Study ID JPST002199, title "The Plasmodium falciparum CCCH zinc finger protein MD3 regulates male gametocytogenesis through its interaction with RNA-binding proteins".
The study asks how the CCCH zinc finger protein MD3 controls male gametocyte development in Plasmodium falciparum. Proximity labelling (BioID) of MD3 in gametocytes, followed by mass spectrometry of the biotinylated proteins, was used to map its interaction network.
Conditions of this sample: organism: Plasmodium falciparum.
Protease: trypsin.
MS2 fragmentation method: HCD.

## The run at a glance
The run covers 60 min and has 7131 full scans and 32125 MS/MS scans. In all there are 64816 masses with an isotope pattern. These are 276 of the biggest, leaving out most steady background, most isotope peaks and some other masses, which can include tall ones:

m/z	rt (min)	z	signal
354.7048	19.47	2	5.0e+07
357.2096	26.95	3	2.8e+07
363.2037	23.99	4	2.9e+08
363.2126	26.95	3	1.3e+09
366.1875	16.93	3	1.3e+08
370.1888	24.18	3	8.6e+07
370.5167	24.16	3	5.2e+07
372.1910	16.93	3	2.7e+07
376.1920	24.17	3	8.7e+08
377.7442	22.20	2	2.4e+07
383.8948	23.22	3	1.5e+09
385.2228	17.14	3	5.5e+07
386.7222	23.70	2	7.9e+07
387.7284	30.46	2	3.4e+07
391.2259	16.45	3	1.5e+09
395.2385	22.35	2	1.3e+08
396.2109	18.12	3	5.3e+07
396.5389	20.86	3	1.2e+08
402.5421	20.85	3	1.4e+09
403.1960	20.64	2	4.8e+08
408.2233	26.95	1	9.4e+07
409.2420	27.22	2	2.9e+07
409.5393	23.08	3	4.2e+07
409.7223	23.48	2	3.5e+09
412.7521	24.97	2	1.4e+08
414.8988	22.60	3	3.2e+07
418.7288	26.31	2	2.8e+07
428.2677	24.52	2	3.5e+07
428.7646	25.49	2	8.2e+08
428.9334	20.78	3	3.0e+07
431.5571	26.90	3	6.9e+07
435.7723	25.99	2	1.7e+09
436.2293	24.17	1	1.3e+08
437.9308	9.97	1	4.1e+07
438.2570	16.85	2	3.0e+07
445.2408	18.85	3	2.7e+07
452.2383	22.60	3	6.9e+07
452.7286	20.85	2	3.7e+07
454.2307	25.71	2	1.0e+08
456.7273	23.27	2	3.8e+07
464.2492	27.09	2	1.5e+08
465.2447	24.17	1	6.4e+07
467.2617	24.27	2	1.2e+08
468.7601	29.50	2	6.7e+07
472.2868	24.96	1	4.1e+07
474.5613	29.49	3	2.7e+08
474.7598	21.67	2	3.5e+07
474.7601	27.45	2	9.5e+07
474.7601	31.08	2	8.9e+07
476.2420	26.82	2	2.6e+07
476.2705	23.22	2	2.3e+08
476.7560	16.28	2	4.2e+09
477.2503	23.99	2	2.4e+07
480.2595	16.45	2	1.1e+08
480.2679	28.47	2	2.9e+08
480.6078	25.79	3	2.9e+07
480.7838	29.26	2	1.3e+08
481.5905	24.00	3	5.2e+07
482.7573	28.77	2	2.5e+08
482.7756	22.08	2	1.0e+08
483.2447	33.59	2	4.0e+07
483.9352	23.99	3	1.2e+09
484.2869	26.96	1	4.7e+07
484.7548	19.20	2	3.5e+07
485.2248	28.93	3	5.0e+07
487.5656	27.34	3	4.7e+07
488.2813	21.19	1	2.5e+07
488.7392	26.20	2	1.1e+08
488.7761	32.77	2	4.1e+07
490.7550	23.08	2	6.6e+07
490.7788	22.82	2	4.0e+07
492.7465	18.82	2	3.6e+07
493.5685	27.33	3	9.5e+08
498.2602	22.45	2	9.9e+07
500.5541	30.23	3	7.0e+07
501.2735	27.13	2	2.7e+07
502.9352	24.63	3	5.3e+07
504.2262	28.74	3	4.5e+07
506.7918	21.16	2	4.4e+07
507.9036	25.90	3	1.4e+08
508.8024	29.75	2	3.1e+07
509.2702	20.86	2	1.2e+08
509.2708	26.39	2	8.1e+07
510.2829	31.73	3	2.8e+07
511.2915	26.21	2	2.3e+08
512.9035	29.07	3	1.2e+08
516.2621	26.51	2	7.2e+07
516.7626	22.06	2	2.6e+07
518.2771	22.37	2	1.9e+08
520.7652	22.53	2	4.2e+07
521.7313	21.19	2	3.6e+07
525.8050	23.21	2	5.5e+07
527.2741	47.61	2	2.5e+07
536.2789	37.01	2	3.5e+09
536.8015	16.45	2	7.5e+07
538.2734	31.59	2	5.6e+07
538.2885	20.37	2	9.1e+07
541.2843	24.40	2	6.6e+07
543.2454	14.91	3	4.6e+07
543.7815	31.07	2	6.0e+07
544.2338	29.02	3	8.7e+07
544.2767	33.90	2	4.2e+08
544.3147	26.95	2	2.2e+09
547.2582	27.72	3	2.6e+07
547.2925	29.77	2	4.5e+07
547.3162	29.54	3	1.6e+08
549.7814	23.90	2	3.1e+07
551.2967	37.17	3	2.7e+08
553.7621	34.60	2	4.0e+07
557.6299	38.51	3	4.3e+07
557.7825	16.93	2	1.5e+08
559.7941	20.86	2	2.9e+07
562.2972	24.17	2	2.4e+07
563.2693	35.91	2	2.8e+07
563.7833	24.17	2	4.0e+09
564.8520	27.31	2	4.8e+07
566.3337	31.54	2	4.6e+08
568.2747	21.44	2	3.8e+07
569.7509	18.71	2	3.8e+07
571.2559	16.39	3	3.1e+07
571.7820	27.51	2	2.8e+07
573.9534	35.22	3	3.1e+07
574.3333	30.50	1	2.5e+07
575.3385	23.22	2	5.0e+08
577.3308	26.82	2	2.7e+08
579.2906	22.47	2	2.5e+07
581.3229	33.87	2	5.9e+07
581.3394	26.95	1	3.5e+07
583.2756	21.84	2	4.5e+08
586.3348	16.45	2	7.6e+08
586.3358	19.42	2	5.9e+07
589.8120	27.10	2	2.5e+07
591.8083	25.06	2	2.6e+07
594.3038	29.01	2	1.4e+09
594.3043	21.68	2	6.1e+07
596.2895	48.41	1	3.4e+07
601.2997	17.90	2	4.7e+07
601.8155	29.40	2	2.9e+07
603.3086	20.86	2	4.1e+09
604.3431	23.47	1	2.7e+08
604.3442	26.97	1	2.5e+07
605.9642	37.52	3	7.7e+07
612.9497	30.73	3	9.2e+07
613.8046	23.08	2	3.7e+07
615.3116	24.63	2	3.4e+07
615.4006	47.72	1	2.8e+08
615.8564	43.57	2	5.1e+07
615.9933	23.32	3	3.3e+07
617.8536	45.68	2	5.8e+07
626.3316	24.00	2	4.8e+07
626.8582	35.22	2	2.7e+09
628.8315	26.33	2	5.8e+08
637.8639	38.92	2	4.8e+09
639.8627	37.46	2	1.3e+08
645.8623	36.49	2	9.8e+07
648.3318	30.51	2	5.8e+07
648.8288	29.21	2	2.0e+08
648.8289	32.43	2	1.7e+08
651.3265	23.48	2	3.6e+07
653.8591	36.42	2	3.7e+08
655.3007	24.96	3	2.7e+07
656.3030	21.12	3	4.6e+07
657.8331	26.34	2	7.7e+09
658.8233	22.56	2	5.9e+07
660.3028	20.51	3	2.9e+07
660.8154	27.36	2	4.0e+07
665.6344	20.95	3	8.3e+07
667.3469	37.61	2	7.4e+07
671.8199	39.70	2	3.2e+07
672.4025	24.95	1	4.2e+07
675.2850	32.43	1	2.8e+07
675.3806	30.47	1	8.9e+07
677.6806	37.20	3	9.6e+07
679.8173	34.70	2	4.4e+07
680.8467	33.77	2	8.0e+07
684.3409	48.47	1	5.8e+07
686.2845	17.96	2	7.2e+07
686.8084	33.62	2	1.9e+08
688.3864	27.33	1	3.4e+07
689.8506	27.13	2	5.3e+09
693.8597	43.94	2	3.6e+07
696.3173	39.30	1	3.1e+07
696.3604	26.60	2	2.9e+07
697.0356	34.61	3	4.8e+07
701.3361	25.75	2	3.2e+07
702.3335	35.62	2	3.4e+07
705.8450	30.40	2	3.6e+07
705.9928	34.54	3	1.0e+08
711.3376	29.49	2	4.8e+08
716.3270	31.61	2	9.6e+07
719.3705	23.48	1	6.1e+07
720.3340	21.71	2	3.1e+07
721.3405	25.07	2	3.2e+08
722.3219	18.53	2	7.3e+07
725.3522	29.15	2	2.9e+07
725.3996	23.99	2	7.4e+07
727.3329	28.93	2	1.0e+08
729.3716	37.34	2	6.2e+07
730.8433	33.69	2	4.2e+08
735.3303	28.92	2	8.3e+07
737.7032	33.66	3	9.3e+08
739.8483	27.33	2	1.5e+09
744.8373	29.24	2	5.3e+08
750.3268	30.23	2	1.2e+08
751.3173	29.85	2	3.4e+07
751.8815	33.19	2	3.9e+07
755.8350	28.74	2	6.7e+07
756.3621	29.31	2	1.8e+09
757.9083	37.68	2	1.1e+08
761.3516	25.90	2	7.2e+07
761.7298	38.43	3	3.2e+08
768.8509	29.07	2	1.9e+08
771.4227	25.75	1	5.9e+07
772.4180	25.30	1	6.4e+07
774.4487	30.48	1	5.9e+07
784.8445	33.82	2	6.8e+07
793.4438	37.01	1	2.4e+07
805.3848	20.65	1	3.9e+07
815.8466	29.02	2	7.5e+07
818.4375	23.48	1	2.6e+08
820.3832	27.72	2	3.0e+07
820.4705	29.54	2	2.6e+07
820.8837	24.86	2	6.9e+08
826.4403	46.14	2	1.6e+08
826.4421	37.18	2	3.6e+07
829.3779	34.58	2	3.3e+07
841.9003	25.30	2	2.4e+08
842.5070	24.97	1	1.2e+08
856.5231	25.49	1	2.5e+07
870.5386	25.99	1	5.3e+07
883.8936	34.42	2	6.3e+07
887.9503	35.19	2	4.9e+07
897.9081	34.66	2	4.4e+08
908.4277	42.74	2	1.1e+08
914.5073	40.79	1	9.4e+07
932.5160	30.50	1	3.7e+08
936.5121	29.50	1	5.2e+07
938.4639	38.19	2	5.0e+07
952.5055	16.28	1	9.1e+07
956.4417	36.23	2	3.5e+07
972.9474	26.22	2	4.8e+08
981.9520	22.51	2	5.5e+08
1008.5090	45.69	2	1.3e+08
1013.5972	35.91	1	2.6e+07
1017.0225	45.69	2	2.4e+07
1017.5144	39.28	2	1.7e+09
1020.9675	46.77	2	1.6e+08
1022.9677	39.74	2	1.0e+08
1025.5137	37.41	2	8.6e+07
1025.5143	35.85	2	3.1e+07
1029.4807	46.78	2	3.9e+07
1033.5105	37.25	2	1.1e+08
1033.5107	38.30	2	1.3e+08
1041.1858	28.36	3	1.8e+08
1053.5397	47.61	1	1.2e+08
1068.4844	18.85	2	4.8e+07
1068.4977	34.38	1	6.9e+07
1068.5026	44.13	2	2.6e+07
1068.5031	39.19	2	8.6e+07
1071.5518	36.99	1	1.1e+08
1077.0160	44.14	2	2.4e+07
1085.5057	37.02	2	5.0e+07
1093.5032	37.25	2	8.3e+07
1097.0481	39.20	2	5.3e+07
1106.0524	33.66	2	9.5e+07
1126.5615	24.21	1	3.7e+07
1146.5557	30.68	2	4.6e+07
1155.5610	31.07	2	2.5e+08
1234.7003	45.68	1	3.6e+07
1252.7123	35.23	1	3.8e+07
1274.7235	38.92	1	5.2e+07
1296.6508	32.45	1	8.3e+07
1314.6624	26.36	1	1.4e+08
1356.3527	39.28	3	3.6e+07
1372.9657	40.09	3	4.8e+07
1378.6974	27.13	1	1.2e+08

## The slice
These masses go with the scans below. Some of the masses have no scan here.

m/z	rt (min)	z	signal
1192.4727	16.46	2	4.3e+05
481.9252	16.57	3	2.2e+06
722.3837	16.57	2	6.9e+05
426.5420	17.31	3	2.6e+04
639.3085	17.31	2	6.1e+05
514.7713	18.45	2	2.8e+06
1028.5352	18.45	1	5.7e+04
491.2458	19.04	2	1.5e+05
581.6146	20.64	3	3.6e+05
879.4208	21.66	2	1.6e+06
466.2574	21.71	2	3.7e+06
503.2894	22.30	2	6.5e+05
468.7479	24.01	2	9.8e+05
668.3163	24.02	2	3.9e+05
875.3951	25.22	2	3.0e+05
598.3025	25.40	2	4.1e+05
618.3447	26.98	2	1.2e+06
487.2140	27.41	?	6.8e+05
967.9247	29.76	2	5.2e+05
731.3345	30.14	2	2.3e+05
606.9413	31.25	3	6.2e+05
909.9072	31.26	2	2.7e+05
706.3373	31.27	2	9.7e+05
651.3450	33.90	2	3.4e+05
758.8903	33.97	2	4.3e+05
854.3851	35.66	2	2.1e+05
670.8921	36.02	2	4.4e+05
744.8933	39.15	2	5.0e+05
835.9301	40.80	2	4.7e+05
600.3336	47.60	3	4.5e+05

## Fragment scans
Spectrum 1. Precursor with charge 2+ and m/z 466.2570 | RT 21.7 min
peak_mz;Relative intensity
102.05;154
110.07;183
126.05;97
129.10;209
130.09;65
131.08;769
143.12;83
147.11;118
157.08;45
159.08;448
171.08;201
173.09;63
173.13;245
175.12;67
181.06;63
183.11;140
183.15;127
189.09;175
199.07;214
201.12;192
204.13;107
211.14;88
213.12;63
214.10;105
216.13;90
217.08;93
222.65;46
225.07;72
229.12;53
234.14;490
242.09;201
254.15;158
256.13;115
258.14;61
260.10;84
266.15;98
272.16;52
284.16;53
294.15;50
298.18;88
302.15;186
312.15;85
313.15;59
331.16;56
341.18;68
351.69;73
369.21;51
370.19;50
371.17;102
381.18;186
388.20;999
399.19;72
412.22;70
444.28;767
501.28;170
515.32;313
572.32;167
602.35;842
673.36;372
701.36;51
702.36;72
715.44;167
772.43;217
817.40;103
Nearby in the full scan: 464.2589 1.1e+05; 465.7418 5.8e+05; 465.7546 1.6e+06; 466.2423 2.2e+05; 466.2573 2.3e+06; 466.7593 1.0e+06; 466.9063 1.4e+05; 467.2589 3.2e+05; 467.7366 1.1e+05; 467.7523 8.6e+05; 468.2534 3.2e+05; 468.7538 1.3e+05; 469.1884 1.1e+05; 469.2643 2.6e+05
Peak identities: 602.35 is y6, 444.28 is y4, 234.14 is y2, 515.32 is y5, 199.07 is b2-H2O, 129.10 is y1-H2O, 189.09 is a2, 715.44 is y7, 254.15 is int. LSA-H2O, 102.05 is a1, 147.11 is y1, 256.13 is int. SAP, 217.08 is b2, 216.13 is y2-H2O, 298.18 is int. PIS, 312.15 is b3-H2O, 399.19 is b4-H2O, 130.09 is y1-NH3, 272.16 is int. LSA, 369.21 is int. LSAP, 222.65 is y4²⁺
Rank 1: ESLSAPISK (very strong)

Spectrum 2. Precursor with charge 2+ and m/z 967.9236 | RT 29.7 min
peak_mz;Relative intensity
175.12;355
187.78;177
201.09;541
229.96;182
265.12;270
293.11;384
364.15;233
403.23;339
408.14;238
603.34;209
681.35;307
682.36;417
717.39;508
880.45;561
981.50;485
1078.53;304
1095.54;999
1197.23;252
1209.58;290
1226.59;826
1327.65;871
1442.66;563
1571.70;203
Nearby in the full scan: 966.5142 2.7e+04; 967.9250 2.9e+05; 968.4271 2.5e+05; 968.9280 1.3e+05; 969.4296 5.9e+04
Peak identities: 1095.54 is y9, 1226.59 is y10, 1442.66 is y12, 880.45 is y7, 201.09 is b2, 717.39 is y6, 981.50 is y8, 293.11 is int. EY, 175.12 is y1, 403.23 is y3, 265.12 is int. TY, 408.14 is int. YED, 364.15 is b3, 603.34 is y5, 1571.70 is y13
Rank 1: AEYEDTMNTYNSIVER (very strong)

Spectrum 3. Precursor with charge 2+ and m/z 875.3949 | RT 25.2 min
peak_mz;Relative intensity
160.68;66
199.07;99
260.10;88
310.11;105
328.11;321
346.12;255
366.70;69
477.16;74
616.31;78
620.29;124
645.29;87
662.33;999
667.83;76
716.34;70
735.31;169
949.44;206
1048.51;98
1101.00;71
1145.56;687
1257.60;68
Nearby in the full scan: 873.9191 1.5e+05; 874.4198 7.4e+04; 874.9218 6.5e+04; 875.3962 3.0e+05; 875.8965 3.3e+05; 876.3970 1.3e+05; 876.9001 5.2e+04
Peak identities: 1145.56 is y10, 328.11 is b3-H2O, 346.12 is b3, 949.44 is y8, 735.31 is y6, 620.29 is y5, 199.07 is b2-H2O, 1048.51 is y9, 260.10 is int. MQ, 477.16 is b4
Rank 1: ESEMQPVTLDNTEEK (very strong)

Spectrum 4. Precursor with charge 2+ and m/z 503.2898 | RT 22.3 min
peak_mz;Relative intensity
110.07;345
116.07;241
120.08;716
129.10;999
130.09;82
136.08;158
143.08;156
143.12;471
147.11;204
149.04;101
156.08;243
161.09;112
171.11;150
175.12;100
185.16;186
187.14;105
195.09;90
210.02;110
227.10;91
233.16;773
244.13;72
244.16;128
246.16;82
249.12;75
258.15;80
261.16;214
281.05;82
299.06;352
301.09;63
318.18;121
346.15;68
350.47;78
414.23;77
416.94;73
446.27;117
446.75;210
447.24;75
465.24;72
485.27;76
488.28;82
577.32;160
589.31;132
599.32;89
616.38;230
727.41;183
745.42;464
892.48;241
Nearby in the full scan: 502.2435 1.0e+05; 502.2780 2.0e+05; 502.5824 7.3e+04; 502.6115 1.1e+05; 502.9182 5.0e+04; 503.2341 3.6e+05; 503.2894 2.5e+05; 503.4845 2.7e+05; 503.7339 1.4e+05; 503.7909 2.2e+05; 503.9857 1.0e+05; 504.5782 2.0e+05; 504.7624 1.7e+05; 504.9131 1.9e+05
Peak identities: 129.10 is y1-H2O, 233.16 is a2, 120.08 is immonium F, 745.42 is b7, 892.48 is y8, 616.38 is y6, 261.16 is b2, 446.75 is y8²⁺, 147.11 is y1, 727.41 is b7-H2O, 318.18 is y3, 446.27 is y4, 130.09 is y1-NH3, 244.13 is y2-NH3
Rank 1: LFEGLKGNK (very strong)

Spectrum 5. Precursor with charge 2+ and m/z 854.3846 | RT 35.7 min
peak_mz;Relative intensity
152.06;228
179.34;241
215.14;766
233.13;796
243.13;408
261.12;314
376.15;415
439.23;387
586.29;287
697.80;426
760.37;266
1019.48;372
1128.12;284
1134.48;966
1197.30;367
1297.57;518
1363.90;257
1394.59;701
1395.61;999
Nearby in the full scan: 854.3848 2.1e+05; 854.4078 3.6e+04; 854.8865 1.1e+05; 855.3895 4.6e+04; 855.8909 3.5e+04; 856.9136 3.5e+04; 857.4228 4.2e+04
Peak identities: 1134.48 is y8, 233.13 is int. PY-CO, 215.14 is a2, 1394.59 is y10, 1297.57 is y9, 697.80 is y10²⁺, 376.15 is int. PYD, 243.13 is b2, 439.23 is y3, 261.12 is int. PY, 586.29 is y4
Rank 1: ELAPYDENW[Trp->Kynurenin]FYTR (strong)

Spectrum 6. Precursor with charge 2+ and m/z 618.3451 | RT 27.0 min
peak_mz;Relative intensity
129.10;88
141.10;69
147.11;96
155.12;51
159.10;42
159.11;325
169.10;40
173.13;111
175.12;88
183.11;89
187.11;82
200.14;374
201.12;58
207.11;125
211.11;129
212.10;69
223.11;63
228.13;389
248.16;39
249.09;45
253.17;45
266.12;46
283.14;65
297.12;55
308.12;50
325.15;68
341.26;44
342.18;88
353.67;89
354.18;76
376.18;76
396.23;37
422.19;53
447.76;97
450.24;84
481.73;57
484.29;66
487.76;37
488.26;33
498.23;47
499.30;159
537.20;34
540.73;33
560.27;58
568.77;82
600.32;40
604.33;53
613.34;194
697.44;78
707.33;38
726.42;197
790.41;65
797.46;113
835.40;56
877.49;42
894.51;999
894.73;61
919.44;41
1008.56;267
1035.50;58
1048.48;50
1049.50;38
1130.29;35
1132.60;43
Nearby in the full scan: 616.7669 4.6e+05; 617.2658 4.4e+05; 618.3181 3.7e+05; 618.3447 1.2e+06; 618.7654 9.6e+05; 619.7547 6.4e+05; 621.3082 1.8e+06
Peak identities: 894.51 is y8, 228.13 is b2, 200.14 is a2, 1008.56 is y9, 726.42 is y6, 613.34 is y5, 499.30 is y4, 211.11 is b2-NH3, 797.46 is y7, 447.76 is y8²⁺, 175.12 is y1, 342.18 is b3, 212.10 is int. NP, 141.10 is int. PA-CO, 325.15 is b3-NH3, 283.14 is int. NPA, 877.49 is y8-NH3, 169.10 is int. PA, 396.23 is int. LNPA
Rank 1: NLNPAINPNIR (very strong)

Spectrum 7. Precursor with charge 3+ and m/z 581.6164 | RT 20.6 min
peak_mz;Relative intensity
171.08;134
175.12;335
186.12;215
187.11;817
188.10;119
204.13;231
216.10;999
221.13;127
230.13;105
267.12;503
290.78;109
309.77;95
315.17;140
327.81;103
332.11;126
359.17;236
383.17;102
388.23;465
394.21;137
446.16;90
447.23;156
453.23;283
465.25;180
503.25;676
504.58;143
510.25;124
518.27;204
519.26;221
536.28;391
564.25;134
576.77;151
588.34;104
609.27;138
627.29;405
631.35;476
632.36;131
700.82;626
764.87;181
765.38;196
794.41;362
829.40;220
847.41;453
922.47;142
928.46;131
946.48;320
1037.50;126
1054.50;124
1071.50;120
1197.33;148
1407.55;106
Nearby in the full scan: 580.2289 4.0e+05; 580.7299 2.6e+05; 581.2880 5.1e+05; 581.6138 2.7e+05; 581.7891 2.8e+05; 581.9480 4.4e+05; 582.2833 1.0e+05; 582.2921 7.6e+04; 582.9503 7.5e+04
Peak identities: 187.11 is a2, 503.25 is y5, 700.82 is y12²⁺, 631.35 is y6, 388.23 is y4, 627.29 is y11²⁺, 794.41 is y7, 175.12 is y1, 453.23 is y8-NH3²⁺, 519.26 is y9²⁺, 765.38 is y13²⁺ isotope, 764.87 is y13²⁺, 576.77 is y10²⁺, 922.47 is y8, 315.17 is int. KDA, 332.11 is int. TDD, 1037.50 is y9, 510.25 is y9-H2O²⁺
Rank 1: DVKFTDDQYKDAAAR (very strong)

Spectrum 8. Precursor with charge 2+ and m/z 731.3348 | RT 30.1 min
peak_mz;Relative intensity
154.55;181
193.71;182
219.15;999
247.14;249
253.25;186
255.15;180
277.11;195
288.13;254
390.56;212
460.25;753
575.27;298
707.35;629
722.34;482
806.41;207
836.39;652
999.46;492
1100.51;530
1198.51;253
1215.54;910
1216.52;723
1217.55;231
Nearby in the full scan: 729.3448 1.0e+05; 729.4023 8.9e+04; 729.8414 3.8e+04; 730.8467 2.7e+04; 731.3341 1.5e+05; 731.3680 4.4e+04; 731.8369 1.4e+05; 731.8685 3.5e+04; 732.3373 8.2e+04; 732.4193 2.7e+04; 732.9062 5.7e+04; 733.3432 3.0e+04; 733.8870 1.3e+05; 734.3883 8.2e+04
Peak identities: 219.15 is a2, 1215.54 is y10, 460.25 is y4, 836.39 is y7, 1100.51 is y9, 999.46 is y8, 722.34 is y6, 575.27 is y5, 1198.51 is y10-NH3, 247.14 is b2, 255.15 is y2-NH3
Rank 1: VFDTYNFDSTPR (very strong)

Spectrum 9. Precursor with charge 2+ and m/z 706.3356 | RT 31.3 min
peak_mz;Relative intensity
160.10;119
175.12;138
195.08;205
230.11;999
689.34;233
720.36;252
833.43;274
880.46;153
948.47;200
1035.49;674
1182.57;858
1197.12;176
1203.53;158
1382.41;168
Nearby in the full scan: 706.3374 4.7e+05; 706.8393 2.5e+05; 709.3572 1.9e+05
Peak identities: 230.11 is b2, 1182.57 is y10, 1035.49 is y9, 833.43 is y7, 720.36 is y6, 948.47 is y8, 175.12 is y1
Rank 1: TQFSDLSEITDR (very strong)

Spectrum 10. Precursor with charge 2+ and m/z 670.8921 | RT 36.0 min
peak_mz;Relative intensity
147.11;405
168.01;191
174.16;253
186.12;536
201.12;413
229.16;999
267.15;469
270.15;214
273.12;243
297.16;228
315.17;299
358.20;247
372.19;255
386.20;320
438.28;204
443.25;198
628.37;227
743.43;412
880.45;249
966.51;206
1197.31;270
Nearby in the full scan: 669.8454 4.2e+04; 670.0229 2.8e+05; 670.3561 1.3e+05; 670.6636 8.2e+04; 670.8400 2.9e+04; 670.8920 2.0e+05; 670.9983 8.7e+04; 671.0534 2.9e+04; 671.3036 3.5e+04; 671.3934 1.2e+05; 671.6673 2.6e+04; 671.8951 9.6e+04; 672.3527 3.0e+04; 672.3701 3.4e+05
Peak identities: no assignments
Rank 1: unassigned

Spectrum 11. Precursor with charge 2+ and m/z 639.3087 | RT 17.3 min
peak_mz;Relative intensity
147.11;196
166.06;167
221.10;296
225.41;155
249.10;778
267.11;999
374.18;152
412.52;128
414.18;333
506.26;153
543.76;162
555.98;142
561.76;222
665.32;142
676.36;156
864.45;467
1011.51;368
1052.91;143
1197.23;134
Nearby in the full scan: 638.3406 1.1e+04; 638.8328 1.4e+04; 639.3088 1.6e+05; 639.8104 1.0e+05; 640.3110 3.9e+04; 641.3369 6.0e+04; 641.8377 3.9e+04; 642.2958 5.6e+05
Peak identities: 267.11 is b2, 249.10 is b2-H2O, 864.45 is y9, 1011.51 is y10, 414.18 is b3, 147.11 is y1, 676.36 is y7, 506.26 is y5
Rank 1: EHFTSGISNASK (strong)

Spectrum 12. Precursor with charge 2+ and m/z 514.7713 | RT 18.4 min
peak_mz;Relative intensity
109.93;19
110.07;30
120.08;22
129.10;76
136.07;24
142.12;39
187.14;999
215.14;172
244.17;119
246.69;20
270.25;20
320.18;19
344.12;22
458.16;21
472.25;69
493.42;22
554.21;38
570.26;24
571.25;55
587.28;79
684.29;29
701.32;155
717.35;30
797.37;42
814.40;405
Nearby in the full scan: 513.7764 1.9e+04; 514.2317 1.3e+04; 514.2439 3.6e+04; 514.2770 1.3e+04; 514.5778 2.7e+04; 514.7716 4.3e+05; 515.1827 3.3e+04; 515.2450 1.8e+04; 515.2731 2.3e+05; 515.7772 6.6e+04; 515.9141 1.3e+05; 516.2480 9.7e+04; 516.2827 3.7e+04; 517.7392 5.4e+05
Peak identities: 187.14 is a2, 814.40 is y7, 215.14 is b2, 701.32 is y6, 244.17 is y2, 587.28 is y5, 129.10 is y1-H2O, 472.25 is y4, 797.37 is y7-NH3, 684.29 is y6-NH3, 570.26 is y5-NH3, 344.12 is int. NDN, 458.16 is int. NDNN
Rank 1: TILNDNNPK (very strong)

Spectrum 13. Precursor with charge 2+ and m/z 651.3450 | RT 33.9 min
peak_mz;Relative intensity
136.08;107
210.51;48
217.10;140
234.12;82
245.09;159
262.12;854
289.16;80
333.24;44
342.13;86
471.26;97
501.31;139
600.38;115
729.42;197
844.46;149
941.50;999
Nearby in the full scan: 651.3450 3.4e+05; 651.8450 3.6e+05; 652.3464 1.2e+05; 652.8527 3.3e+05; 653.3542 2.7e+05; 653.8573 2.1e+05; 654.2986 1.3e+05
Peak identities: 941.50 is y8, 262.12 is b2, 729.42 is y6, 245.09 is b2-NH3, 844.46 is y7, 501.31 is y4, 600.38 is y5, 471.26 is y8²⁺, 342.13 is int. PDE, 234.12 is a2, 289.16 is y2
Rank 1: FNVPDEVLVNR (very strong)

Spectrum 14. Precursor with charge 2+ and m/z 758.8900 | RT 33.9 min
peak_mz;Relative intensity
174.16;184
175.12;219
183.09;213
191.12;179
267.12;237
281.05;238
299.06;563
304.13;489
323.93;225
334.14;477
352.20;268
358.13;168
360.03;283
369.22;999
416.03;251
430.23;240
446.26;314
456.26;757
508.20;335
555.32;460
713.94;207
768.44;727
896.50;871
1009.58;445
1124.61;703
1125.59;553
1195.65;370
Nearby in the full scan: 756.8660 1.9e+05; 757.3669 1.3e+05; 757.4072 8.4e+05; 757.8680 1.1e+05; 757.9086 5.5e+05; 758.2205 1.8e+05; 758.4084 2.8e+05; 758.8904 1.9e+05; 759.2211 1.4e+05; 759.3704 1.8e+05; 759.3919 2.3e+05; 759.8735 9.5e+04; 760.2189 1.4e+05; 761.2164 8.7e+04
Peak identities: 369.22 is y3, 896.50 is y8, 456.26 is y4, 768.44 is y7, 1124.61 is y10, 304.13 is b3-H2O, 334.14 is int. FAD, 555.32 is y5, 1009.58 is y9, 1195.65 is y11, 508.20 is b5, 352.20 is y3-NH3, 175.12 is y1
Rank 1: SSFADIQNVVSPPR (very strong)

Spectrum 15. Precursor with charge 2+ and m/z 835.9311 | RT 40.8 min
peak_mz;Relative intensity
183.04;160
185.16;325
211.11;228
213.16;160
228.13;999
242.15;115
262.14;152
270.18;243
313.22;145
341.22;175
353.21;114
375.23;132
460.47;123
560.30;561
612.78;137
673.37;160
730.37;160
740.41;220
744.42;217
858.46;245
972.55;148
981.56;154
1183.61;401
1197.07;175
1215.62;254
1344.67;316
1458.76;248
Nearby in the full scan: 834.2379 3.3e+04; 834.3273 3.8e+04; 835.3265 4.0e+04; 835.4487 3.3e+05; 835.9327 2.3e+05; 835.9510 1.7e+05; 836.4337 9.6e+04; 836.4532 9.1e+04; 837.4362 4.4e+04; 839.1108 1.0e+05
Peak identities: 228.13 is b2, 560.30 is y5, 1344.67 is y12, 1215.62 is y11, 858.46 is y8, 211.11 is b2-NH3, 744.42 is y7, 673.37 is y6, 262.14 is y2, 375.23 is y3, 242.15 is int. QL
Rank 1: INVEDELNALGQLDK (very strong)

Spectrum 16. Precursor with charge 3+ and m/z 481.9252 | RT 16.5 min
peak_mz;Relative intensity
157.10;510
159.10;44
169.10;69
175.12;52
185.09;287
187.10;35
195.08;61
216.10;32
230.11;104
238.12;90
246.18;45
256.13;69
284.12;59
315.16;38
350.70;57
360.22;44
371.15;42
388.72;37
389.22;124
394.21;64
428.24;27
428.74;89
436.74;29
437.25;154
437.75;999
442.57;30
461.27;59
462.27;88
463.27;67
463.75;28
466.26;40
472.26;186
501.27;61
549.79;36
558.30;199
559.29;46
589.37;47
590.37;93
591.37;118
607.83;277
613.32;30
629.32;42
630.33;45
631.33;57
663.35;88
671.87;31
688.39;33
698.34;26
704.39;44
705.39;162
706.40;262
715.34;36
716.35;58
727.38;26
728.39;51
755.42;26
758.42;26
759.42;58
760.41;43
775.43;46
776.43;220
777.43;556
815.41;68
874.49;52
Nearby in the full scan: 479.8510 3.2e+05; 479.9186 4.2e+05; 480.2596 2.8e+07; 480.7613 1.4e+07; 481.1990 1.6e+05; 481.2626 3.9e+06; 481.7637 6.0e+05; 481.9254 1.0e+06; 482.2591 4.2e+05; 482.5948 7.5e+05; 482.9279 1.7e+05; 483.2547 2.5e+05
Peak identities: 607.83 is y10²⁺, 558.30 is y9²⁺, 230.11 is b2, 663.35 is y11-NH3²⁺, 501.27 is y8²⁺, 175.12 is y1, 549.79 is y9-NH3²⁺, 671.87 is y11²⁺, 755.42 is y6-NH3
Rank 1: TQVNTQAEQLRR (strong)

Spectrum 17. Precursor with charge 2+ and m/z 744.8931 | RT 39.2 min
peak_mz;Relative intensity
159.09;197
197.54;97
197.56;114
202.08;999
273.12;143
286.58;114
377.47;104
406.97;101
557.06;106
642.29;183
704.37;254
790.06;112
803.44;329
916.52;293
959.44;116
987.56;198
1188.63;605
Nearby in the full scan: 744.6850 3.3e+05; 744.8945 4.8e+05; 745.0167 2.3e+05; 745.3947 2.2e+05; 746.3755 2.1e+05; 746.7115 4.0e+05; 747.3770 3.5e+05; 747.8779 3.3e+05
Peak identities: 202.08 is b2, 1188.63 is y10, 803.44 is y6, 916.52 is y7, 704.37 is y5, 987.56 is y8, 159.09 is immonium W, 273.12 is int. SNA
Rank 1: SNVSNALVWELTR (very strong)

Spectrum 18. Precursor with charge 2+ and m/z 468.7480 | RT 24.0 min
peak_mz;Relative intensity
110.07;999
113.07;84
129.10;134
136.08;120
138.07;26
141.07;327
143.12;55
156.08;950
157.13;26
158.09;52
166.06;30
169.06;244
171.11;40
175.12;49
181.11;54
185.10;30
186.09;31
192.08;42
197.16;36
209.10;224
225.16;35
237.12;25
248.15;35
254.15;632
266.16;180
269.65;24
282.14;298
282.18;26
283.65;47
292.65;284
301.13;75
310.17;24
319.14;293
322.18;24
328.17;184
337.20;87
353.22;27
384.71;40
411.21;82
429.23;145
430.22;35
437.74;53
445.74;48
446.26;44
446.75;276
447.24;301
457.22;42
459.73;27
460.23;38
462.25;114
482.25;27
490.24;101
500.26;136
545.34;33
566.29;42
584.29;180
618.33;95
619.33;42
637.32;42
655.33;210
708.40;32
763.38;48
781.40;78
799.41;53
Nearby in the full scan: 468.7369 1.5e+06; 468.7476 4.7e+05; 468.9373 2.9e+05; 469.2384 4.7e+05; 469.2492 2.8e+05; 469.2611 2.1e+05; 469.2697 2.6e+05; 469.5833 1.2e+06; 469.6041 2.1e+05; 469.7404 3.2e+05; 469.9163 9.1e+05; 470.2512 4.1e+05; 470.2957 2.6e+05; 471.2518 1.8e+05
Peak identities: no assignments
Rank 1: unassigned

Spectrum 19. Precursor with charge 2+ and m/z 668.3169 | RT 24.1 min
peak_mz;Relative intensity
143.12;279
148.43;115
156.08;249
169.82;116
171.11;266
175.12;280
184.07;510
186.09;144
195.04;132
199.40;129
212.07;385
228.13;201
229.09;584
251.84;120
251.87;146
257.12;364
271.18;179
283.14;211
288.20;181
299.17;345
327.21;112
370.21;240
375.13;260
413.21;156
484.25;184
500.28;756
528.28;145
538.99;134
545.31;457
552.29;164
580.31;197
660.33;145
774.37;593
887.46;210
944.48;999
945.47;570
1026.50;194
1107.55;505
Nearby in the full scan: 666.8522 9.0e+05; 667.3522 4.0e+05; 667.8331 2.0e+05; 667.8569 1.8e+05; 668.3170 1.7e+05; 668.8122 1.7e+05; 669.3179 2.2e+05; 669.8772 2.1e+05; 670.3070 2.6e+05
Peak identities: 944.48 is y8, 774.37 is y6, 229.09 is b2, 1107.55 is y9, 545.31 is y4, 212.07 is b2-NH3, 175.12 is y1, 143.12 is int. GL-CO, 171.11 is int. GL, 375.13 is b3-NH3, 887.46 is y7, 228.13 is int. LN, 288.20 is y2, 271.18 is y2-NH3, 528.28 is y4-NH3, 660.33 is y5
Rank 1: NNYGLNDQELR (very strong)

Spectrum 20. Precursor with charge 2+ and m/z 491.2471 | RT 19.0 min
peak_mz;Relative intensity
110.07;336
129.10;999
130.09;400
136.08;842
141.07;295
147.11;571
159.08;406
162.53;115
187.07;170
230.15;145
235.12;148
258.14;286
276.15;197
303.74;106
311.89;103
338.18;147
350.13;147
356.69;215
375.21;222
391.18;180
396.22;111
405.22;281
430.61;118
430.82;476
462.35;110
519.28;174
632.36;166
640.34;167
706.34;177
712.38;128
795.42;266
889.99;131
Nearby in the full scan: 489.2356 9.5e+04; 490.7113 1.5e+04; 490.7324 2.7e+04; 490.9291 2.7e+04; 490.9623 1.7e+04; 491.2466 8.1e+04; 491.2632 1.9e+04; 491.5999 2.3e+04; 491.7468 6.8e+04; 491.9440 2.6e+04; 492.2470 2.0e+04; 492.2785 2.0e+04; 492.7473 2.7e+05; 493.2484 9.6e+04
Peak identities: 129.10 is y1-H2O, 136.08 is immonium Y, 147.11 is y1, 159.08 is a2, 130.09 is y1-NH3, 258.14 is y2-H2O, 795.42 is y6, 276.15 is y2, 391.18 is y3, 706.34 is b6, 519.28 is y4, 187.07 is b2, 632.36 is y5, 350.13 is b3
Rank 1: GEYLKDEK (very strong)

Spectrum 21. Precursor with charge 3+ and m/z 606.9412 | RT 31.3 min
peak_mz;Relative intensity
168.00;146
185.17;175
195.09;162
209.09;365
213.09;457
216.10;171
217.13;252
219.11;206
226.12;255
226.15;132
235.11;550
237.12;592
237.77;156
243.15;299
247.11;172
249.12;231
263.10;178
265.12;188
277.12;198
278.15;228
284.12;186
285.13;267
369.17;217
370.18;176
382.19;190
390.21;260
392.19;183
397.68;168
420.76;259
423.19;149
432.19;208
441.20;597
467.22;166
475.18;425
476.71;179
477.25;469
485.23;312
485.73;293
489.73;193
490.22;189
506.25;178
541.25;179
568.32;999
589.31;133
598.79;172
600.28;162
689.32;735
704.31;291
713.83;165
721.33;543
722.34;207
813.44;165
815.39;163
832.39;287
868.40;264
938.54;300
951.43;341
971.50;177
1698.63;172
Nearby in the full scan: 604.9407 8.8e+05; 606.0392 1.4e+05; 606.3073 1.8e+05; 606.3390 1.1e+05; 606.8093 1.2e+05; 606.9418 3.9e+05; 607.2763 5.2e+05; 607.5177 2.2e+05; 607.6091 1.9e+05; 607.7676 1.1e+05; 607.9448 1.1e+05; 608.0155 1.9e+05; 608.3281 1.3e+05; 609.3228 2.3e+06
Peak identities: 689.32 is b6, 721.33 is y6, 477.25 is b4, 475.18 is int. PDFD, 951.43 is b8, 243.15 is b2, 704.31 is y6-NH3, 868.40 is y7, 390.21 is b3, 226.12 is b2-NH3, 278.15 is y2, 392.19 is y3, 506.25 is y4, 467.22 is b8-H2O²⁺
Rank 1: NKFSPDFDFNTNNMK (very strong)

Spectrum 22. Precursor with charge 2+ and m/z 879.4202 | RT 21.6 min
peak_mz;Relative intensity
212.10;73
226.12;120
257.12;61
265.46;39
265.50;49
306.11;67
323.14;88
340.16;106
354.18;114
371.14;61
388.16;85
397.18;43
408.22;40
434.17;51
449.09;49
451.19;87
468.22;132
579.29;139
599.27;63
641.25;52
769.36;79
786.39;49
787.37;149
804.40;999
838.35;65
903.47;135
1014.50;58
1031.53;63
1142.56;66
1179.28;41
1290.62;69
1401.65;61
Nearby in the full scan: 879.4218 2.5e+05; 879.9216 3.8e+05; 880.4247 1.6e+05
Peak identities: 804.40 is y7, 787.37 is y7-NH3, 579.29 is y5, 903.47 is y8, 468.22 is b4, 226.12 is int. PQ, 354.18 is int. PQQ, 340.16 is b3, 323.14 is b3-NH3, 451.19 is b4-NH3, 388.16 is int. QQM, 212.10 is b2, 1290.62 is y11, 1142.56 is y10-NH3, 838.35 is b7-NH3, 599.27 is b5, 1031.53 is y9, 257.12 is int. QQ, 1401.65 is y12-NH3, 1014.50 is y9-NH3, 397.18 is int. PQGN, 408.22 is y3
Rank 1: NPQQMQQVPQGNNFK (very strong)

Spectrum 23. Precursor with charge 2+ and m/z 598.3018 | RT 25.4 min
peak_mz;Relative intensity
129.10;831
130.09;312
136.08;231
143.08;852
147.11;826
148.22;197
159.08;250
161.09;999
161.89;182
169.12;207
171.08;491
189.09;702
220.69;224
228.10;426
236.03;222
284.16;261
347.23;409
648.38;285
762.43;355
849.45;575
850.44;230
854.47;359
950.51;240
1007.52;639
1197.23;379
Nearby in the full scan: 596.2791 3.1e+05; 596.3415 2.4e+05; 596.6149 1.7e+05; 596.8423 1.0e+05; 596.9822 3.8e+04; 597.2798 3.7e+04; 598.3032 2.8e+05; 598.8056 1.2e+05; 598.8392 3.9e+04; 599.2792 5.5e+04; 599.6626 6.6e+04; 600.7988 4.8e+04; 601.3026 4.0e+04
Peak identities: 161.09 is a2, 129.10 is y1-H2O, 147.11 is y1, 189.09 is b2, 1007.52 is y10, 849.45 is y8, 171.08 is b2-H2O, 228.10 is b3-H2O, 347.23 is y3, 762.43 is y7, 130.09 is y1-NH3, 648.38 is y6, 159.08 is int. TG, 950.51 is y9
Rank 1: STGTSNGMLSIK (very strong)

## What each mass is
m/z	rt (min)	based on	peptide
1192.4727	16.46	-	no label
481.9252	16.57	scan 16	TQVNTQAEQLRR
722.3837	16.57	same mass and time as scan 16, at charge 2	TQVNTQAEQLRR
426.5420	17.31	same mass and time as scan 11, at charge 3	EHFTSGISNASK
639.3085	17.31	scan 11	EHFTSGISNASK
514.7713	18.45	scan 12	TILNDNNPK
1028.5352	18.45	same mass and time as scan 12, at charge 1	TILNDNNPK
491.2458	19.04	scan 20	GEYLKDEK
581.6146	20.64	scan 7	DVKFTDDQYKDAAAR
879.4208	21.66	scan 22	NPQQMQQVPQGNNFK
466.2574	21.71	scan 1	ESLSAPISK
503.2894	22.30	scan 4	LFEGLKGNK
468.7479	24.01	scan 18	no label
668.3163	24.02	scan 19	NNYGLNDQELR
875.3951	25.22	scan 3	ESEMQPVTLDNTEEK
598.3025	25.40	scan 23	STGTSNGMLSIK
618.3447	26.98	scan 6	NLNPAINPNIR
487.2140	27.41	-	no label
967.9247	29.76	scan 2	AEYEDTMNTYNSIVER
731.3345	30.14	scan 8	VFDTYNFDSTPR
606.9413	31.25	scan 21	NKFSPDFDFNTNNMK
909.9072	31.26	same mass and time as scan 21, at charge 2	NKFSPDFDFNTNNMK
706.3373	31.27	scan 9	TQFSDLSEITDR
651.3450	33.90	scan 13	FNVPDEVLVNR
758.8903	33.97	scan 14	SSFADIQNVVSPPR
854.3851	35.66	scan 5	ELAPYDENW[Trp->Kynurenin]FYTR
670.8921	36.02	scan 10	no label
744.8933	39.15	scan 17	SNVSNALVWELTR
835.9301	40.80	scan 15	INVEDELNALGQLDK
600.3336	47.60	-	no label